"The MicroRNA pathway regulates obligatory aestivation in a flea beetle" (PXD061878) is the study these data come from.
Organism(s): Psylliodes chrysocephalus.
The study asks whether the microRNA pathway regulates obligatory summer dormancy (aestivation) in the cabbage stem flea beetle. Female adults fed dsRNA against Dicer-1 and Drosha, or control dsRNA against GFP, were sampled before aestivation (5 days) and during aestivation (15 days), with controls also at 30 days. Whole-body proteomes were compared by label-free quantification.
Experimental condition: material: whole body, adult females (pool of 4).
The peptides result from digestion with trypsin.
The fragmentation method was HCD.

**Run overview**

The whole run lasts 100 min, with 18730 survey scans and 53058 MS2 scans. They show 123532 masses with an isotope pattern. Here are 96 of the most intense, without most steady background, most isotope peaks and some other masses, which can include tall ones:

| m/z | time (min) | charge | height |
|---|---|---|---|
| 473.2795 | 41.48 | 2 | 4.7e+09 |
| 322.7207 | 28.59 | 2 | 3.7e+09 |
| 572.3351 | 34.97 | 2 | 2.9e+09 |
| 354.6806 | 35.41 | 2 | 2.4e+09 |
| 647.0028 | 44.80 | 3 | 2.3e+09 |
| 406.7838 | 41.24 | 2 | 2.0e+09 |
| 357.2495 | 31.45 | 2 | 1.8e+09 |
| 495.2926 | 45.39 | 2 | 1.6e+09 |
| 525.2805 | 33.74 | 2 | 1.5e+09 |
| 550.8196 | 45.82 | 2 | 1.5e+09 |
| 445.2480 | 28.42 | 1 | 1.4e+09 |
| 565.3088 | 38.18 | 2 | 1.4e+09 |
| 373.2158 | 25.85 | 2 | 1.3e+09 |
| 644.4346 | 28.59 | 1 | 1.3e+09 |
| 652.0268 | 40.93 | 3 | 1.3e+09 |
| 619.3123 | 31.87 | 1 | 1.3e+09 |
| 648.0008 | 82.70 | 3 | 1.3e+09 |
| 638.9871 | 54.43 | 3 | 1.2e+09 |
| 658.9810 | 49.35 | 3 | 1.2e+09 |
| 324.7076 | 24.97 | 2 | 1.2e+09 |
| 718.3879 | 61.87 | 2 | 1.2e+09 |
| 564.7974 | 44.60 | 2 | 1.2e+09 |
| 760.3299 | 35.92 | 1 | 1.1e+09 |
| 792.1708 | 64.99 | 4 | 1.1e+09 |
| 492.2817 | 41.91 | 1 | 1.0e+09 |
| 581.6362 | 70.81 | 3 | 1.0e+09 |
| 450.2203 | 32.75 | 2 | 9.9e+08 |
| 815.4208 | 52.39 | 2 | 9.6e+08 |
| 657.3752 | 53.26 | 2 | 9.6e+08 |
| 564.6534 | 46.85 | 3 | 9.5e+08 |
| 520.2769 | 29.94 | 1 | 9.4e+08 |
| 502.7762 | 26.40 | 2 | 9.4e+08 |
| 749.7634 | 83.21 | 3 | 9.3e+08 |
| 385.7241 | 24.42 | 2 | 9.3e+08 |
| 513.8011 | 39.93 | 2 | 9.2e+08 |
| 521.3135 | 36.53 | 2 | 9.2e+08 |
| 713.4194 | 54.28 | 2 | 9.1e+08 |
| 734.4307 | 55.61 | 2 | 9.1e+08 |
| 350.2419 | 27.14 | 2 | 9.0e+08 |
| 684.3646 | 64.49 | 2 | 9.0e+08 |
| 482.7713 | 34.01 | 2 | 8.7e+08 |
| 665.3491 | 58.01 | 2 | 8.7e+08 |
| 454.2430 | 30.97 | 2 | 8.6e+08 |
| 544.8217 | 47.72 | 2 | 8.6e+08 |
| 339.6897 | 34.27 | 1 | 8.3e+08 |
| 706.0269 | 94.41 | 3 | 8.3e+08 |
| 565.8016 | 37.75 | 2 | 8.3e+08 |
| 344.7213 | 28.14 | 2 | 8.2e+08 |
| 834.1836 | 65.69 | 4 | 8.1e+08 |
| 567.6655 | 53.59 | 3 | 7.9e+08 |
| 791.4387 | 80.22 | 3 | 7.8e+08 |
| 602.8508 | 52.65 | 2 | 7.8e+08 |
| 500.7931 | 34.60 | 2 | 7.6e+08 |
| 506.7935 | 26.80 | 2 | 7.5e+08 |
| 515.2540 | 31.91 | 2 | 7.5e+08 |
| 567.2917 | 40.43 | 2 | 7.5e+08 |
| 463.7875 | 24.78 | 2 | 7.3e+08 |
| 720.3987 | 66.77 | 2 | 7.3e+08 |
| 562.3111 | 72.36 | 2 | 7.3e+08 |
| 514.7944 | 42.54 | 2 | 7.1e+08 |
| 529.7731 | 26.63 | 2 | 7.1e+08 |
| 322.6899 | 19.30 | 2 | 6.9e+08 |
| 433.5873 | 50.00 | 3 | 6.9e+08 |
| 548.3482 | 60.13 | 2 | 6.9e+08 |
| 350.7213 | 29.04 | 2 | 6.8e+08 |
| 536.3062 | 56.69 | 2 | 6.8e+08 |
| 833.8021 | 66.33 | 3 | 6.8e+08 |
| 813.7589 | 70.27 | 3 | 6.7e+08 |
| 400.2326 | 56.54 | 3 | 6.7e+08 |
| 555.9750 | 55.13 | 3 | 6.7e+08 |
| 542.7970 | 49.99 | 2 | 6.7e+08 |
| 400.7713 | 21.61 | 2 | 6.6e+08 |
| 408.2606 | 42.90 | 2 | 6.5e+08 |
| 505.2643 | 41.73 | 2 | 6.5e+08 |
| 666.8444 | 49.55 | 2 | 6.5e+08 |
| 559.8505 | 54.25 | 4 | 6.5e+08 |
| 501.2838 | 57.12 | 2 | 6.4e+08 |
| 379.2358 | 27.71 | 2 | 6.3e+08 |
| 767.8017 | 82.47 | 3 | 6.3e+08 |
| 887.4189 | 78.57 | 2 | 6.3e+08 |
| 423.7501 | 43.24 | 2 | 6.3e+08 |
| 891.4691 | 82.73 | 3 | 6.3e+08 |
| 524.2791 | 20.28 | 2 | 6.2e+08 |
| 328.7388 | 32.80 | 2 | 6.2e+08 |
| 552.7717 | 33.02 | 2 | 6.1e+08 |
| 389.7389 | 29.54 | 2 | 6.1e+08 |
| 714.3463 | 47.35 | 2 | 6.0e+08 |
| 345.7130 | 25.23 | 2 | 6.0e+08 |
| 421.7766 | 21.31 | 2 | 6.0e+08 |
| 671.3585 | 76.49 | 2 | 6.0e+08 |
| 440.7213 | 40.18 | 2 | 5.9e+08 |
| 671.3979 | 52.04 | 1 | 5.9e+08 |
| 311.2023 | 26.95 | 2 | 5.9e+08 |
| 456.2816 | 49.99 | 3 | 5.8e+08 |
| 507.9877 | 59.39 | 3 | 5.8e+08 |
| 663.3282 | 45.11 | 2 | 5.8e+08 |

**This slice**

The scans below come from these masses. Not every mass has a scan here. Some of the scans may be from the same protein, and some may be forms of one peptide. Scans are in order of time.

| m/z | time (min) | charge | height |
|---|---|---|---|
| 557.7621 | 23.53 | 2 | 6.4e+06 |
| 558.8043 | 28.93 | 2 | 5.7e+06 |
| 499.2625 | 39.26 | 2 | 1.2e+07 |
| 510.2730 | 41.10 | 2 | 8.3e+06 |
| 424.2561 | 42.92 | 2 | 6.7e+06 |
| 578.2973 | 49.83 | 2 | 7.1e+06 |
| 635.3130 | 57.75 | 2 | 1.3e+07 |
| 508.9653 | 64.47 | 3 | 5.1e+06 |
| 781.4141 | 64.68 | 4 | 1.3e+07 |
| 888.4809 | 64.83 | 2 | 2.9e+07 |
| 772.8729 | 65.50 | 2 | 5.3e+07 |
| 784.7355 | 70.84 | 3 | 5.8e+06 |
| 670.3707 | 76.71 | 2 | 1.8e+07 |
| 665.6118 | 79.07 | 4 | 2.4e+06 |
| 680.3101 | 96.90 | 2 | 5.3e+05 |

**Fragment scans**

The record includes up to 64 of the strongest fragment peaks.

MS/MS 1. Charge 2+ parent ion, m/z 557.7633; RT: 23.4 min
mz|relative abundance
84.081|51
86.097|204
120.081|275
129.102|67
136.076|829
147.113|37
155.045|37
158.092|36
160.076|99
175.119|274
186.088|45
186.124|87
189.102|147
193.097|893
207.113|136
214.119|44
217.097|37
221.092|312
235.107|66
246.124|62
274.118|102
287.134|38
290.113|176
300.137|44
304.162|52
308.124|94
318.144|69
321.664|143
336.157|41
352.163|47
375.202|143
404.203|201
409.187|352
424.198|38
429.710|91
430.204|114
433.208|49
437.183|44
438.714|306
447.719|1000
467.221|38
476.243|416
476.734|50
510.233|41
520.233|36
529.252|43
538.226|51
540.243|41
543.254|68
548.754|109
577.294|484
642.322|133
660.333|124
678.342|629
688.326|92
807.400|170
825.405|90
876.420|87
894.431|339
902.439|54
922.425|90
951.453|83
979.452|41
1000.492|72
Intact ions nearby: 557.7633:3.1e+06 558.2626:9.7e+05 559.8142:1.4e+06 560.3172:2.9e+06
Putative peptide: no reliable match

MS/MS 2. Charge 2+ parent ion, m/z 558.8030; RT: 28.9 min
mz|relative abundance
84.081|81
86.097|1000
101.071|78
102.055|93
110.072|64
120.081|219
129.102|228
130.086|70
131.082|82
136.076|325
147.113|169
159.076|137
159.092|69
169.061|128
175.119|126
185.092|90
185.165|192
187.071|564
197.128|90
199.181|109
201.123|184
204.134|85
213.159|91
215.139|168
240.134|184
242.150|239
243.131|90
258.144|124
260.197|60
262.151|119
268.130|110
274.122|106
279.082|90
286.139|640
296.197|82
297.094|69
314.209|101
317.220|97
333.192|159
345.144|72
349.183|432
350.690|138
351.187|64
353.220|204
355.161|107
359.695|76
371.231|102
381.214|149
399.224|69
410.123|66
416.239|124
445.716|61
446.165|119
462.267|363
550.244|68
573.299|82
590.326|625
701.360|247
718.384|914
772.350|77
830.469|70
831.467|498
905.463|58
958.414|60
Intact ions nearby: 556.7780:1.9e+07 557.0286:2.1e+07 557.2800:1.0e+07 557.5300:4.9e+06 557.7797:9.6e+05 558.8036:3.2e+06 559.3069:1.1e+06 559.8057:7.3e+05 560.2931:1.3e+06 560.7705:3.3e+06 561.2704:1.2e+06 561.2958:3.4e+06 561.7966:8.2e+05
Putative peptide: EGVIQQLSSR
Assignment confidence: 99%
Protein: TAR DNA-binding protein 43 (PSYICH_LOCUS3554, A0A9P0G6Y8)
Ion assignments:
immonium L/I	86.097
immonium Q	101.071
a1+	102.055
a2+	159.076
b2-H2O+	169.061
y1+	175.119
int VI-CO	185.165
b2+	187.071
int LS	201.123
int VI	213.159
int IQ	242.150
a3+	258.144
y2+	262.151
b3-H2O+	268.130
b3+	286.139
y3+	349.183
y6-H2O++	350.690
y6++	359.695
a4+	371.231
b4-H2O+	381.214
b4+	399.224
y7++	416.239
y4+	462.267
y5-NH3+	573.299
y5+	590.326
y6-NH3+	701.360
y6+	718.384
y7+	831.467

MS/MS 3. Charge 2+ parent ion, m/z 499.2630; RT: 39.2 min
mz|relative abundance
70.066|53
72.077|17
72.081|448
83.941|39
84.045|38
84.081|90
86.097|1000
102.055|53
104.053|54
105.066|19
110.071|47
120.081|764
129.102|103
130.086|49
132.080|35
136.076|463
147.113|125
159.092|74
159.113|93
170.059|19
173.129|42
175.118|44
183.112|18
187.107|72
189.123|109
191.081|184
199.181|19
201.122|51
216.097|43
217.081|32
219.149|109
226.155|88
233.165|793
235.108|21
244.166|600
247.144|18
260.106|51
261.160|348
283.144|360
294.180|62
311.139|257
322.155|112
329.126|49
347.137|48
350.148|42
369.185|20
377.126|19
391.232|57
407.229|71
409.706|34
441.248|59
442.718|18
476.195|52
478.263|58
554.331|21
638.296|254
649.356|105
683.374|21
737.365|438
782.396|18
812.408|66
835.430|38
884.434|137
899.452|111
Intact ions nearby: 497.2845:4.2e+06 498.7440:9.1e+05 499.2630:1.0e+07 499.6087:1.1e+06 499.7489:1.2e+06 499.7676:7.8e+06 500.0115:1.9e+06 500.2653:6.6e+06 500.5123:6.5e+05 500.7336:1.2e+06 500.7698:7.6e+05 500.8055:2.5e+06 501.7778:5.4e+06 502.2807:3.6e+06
Putative peptide: LFVC[+57.0215]SFPK
Assignment confidence: 99%
Protein: TAR DNA-binding protein 43 (PSYICH_LOCUS3554, A0A9P0G6Y8)
Ion assignments:
immonium P	70.066
immonium V	72.081
immonium K-NH3	84.081
immonium L/I	86.097
immonium F	120.081
y1-H2O+	129.102
y1-NH3+	130.086
y1+	147.113
int FV-CO	219.149
y2-H2O+	226.155
a2+	233.165
int SF	235.108
y2+	244.166
int FV	247.144
int VC[+57.0215]	260.106
b2+	261.160
y5-NH3++	311.139
int VC[+57.0215]S-H2O	329.126
int VC[+57.0215]S	347.137
y6++	369.185
y3+	391.232
y7++	442.718
y4+	478.263
y5+	638.296
y6+	737.365
y7+	884.434
Likely co-fragmented peptide: VSEEIFFK, 2+, precursor 499.76. Ions: b2+ 187.107, y2+ 294.180, y3+ 441.248, y4+ 554.331, y5+ 683.374, y7+ 899.452

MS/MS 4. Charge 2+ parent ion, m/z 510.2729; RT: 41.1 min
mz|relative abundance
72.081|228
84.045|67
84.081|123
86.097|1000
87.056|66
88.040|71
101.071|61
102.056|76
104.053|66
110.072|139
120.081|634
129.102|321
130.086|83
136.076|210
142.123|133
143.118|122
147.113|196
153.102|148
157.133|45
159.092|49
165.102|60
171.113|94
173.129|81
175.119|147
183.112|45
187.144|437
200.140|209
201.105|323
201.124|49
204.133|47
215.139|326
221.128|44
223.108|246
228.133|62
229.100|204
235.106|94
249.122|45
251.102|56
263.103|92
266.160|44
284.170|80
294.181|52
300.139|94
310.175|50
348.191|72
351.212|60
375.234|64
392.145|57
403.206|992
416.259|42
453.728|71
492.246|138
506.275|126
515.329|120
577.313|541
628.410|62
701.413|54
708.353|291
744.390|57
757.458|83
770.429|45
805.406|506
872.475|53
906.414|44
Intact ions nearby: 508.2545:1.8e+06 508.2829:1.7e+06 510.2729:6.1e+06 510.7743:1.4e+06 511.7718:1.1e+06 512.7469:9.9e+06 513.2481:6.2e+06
Putative peptide: ITPMAMLSR
Assignment confidence: 99%
Protein: MoaB/Mog domain-containing protein (PSYICH_LOCUS999, A0A9P0CEH3)
Ion assignments:
immonium L/I	86.097
immonium M	104.053
int LS-CO	173.129
y1+	175.119
int LS-H2O	183.112
a2+	187.144
int PM-CO	201.105
int LS	201.124
b2+	215.139
int PM	229.100
b3-H2O+	294.181
int PMA	300.139
y3+	375.234
y7++	403.206
y8++	453.728
y4+	506.275
y5+	577.313
y6+	708.353
y7+	805.406

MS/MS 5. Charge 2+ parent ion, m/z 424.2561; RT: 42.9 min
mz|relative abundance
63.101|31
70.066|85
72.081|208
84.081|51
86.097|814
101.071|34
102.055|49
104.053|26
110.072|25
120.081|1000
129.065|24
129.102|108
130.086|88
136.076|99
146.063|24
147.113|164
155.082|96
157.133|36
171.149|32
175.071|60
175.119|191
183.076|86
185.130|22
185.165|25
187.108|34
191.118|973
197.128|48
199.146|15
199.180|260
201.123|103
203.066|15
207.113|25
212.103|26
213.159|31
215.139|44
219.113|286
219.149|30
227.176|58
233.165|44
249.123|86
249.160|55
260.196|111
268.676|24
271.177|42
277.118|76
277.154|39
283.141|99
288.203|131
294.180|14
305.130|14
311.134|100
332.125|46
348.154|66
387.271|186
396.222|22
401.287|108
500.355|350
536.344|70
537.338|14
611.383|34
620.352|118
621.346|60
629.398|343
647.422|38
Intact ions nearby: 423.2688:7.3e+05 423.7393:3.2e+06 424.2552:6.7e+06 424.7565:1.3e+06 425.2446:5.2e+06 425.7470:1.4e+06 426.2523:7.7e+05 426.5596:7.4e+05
Putative peptide: AFEIVLR
Assignment confidence: 98%
Protein: MoaB/Mog domain-containing protein (PSYICH_LOCUS999, A0A9P0CEH3)
Ion assignments:
immonium V	72.081
immonium L/I	86.097
immonium E	102.055
immonium F	120.081
y1+	175.119
int IV-CO	185.165
a2+	191.118
int IV	213.159
b2+	219.113
int FE-CO	249.123
y2-NH3+	271.177
int FE	277.118
y2+	288.203
b3+	348.154
y3+	387.271
y4+	500.355
y5-H2O+	611.383
y5+	629.398

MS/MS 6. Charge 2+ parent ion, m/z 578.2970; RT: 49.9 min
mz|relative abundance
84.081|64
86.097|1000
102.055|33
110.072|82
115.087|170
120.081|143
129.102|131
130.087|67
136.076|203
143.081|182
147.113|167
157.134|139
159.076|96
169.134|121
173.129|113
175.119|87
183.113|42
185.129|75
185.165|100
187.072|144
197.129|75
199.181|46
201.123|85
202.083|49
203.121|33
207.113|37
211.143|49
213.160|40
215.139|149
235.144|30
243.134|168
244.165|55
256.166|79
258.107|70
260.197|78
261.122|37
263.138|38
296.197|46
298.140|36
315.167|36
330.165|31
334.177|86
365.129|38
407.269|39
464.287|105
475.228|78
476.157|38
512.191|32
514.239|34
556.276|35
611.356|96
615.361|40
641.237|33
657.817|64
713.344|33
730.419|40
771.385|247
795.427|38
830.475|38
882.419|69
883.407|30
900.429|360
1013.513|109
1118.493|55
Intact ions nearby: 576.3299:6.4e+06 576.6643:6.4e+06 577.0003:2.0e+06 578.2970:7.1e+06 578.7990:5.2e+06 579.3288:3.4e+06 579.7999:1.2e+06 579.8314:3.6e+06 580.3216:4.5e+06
Putative peptide: AAIEC[+57.0215]FGFIK
Assignment confidence: 99%
Protein: MoaB/Mog domain-containing protein (PSYICH_LOCUS999, A0A9P0CEH3)
Ion assignments:
immonium K-NH3	84.081
immonium L/I	86.097
immonium E	102.055
a2+	115.087
immonium F	120.081
y1-H2O+	129.102
y1-NH3+	130.087
b2+	143.081
y1+	147.113
int AI-CO	157.134
int AI	185.129
int IE-CO	215.139
int IE	243.134
b3+	256.166
y2+	260.197
int C[+57.0215]FG	365.129
y3+	407.269
y4+	464.287
y5+	611.356
y6+	771.385
y7-H2O+	882.419
y7-NH3+	883.407
y7+	900.429
y8+	1013.513

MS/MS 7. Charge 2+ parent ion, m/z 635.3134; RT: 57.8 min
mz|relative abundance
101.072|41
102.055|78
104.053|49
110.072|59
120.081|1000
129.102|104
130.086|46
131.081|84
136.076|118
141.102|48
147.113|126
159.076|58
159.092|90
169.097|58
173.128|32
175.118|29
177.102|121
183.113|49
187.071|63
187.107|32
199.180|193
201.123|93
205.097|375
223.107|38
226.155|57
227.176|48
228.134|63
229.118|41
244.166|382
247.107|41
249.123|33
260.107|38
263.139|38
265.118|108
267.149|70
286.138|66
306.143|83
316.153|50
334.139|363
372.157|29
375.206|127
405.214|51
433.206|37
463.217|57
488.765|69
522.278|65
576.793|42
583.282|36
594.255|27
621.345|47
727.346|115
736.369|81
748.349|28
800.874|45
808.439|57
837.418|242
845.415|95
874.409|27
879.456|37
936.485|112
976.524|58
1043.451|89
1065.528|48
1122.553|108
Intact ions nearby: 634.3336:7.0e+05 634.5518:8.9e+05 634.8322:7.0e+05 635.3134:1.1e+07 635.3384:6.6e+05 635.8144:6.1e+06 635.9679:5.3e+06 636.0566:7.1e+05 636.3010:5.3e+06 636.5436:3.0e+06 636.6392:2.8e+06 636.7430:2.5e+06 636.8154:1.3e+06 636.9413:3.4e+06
Putative peptide: FGEVTDVFMPK
Assignment confidence: 99%
Protein: TAR DNA-binding protein 43 (PSYICH_LOCUS3554, A0A9P0G6Y8)
Ion assignments:
immonium E	102.055
immonium M	104.053
immonium F	120.081
y1-H2O+	129.102
y1-NH3+	130.086
y1+	147.113
int GE-CO	159.076
int VT-CO	173.128
a2+	177.102
int VT-H2O	183.113
int GE	187.071
int VT	201.123
b2+	205.097
y2-H2O+	226.155
int EV	229.118
y2+	244.166
int GEV	286.138
a3+	306.143
int VTD	316.153
b3+	334.139
y3+	375.206
a4+	405.214
b4+	433.206
int TDVF	463.217
y4+	522.278
y5+	621.345
y6+	736.369
b7+	748.349
y7+	837.418
y8+	936.485
y9+	1065.528
y10+	1122.553

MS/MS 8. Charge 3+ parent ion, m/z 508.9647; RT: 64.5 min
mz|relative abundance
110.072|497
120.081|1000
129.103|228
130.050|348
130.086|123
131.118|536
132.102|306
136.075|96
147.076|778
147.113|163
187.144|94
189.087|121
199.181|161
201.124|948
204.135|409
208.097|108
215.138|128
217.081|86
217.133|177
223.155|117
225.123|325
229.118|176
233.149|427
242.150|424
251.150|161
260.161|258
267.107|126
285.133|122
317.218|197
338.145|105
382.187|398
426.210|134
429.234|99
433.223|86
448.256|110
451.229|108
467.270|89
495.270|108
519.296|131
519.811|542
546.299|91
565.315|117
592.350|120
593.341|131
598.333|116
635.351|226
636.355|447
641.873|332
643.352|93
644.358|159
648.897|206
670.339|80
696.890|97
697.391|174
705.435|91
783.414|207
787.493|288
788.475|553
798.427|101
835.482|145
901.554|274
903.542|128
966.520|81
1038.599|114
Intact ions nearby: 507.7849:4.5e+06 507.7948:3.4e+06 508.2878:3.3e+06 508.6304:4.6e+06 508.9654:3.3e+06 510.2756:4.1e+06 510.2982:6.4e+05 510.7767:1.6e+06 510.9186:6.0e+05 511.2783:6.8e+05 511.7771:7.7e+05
Putative peptide: IQPFHIGVLAMLGK isolated at M+1
Assignment confidence: 99%
Protein: MoaB/Mog domain-containing protein (PSYICH_LOCUS999, A0A9P0CEH3)
Ion assignments:
immonium H	110.072
immonium F	120.081
y1-H2O+	129.103
y1-NH3+	130.086
y1+	147.113
y2+	204.135
b2-NH3+	225.123
b2+	242.150
y3+	317.218
int PFH	382.187
y4+	448.256
int PFHI	495.270
y5+	519.296
y10++	519.811
y11++	593.341
y12++	641.873
y13-NH3++	697.391
y8+	788.475
y9+	901.554
y10+	1038.599

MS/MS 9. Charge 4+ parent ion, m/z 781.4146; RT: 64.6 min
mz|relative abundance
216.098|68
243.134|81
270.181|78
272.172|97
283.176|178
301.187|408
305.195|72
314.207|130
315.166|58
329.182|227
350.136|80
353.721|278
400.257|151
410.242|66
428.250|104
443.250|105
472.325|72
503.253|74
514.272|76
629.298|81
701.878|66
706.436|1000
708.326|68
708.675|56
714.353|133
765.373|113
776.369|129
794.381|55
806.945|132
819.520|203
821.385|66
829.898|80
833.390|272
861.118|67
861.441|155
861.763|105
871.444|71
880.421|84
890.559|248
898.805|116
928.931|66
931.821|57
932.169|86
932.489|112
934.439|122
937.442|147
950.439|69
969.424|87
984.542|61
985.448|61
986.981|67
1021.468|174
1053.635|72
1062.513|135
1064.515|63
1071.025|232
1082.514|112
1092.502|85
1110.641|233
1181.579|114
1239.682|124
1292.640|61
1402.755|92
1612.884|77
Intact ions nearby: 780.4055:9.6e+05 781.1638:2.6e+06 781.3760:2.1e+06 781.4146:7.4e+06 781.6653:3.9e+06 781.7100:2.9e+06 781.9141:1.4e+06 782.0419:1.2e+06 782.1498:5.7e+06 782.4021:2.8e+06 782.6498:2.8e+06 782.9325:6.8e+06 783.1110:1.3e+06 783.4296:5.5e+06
Putative peptide: unknown

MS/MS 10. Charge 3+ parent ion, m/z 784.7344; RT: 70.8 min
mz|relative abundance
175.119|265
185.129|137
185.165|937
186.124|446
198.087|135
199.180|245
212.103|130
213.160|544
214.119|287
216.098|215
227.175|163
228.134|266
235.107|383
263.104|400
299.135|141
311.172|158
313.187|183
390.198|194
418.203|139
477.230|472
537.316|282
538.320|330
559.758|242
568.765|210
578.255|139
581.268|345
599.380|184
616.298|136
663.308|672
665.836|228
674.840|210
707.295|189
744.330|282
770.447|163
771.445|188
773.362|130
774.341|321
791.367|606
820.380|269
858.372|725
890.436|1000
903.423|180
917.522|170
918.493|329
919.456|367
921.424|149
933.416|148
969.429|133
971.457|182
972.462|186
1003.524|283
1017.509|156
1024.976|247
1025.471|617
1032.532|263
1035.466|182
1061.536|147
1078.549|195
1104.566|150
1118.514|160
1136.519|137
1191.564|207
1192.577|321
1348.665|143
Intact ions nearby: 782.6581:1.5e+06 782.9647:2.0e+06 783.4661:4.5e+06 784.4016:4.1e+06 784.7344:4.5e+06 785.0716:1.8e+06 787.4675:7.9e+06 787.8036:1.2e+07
Putative peptide: IVPDHLDEITNTLVQWSNEK isolated at M+1
Assignment confidence: 99%
Protein: MoaB/Mog domain-containing protein (PSYICH_LOCUS999, A0A9P0CEH3)
Ion assignments:
a2+	185.165
b2+	213.160
y3+	390.198
y4+	477.230
int PDHLD	578.255
y5+	663.308
b12-H2O++	665.836
b12++	674.840
int PDHLDE	707.295
y6-H2O+	773.362
y6-NH3+	774.341
y6+	791.367
y7+	890.436
b8+	919.456
y8+	1003.524
b9+	1032.532
y9+	1104.566
b12+	1348.665

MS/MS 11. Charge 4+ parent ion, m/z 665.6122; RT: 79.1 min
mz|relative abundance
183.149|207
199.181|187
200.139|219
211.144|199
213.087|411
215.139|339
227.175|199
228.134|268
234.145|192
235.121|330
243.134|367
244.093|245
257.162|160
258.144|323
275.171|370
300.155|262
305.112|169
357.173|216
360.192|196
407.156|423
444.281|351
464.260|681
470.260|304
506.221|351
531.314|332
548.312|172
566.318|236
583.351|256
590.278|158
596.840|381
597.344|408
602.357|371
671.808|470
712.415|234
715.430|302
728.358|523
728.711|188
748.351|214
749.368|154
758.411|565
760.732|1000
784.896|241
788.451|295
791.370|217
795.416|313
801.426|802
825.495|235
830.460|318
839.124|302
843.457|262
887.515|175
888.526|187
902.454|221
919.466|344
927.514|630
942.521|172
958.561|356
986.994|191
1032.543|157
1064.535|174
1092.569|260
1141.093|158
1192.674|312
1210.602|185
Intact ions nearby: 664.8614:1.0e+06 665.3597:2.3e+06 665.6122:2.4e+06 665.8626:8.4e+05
Putative peptide: AAIEC[+57.0215]FGFIKDVIPHAVALLTDQK isolated at M+3
Assignment confidence: 90%
Protein: MoaB/Mog domain-containing protein (PSYICH_LOCUS999, A0A9P0CEH3)
Ion assignments:
y2-H2O+	257.162
y2-NH3+	258.144
y2+	275.171
y10++	548.312
y11++	596.840
y11++ M+1	597.344
y7+	788.451
y8+	887.515
y8+ M+1	888.526
y9+	958.561
y11+	1192.674

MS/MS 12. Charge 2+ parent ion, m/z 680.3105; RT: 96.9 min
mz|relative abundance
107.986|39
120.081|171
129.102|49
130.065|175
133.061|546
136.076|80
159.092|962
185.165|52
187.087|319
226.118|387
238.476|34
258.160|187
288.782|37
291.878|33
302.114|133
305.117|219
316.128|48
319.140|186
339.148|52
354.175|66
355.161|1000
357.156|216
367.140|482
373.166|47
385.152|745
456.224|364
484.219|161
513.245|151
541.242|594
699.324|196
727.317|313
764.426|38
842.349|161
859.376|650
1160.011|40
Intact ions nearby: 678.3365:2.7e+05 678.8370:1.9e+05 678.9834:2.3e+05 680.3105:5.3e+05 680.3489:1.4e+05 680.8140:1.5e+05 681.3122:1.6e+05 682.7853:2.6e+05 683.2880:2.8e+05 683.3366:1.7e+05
Putative peptide: unassigned

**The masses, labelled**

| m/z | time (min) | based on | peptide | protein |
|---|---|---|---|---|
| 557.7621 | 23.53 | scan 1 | unassigned | - |
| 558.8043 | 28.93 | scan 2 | EGVIQQLSSR | TAR DNA-binding protein 43 (A0A9P0G6Y8) |
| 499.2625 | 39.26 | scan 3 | LFVC[+57.0215]SFPK | TAR DNA-binding protein 43 (A0A9P0G6Y8) |
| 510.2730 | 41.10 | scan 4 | ITPMAMLSR | MoaB/Mog domain-containing protein (A0A9P0CEH3) |
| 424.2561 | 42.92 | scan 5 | AFEIVLR | MoaB/Mog domain-containing protein (A0A9P0CEH3) |
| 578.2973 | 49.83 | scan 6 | AAIEC[+57.0215]FGFIK | MoaB/Mog domain-containing protein (A0A9P0CEH3) |
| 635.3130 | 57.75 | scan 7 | FGEVTDVFMPK | TAR DNA-binding protein 43 (A0A9P0G6Y8) |
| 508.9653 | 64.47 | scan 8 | IQPFHIGVLAMLGK isolated at M+1 | MoaB/Mog domain-containing protein (A0A9P0CEH3) |
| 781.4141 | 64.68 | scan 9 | unassigned | - |
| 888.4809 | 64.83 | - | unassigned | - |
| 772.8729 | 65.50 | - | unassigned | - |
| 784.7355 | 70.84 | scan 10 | IVPDHLDEITNTLVQWSNEK isolated at M+1 | MoaB/Mog domain-containing protein (A0A9P0CEH3) |
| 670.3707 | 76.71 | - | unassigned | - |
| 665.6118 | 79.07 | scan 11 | AAIEC[+57.0215]FGFIKDVIPHAVALLTDQK isolated at M+3 | MoaB/Mog domain-containing protein (A0A9P0CEH3) |
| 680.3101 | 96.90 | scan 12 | unassigned | - |

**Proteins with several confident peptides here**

- Scans 2, 3 and 7: 3 peptides of TAR DNA-binding protein 43 (PSYICH_LOCUS3554, A0A9P0G6Y8). These scans cover residues 75-82, 187-196 and 218-228 of its 423 residues.
- Scans 4, 5, 6, 8, 10 and 11: 6 peptides of MoaB/Mog domain-containing protein (PSYICH_LOCUS999, A0A9P0CEH3). These scans cover residues 46-65, 109-117, 137-160, 213-219 and 363-376 of its 620 residues.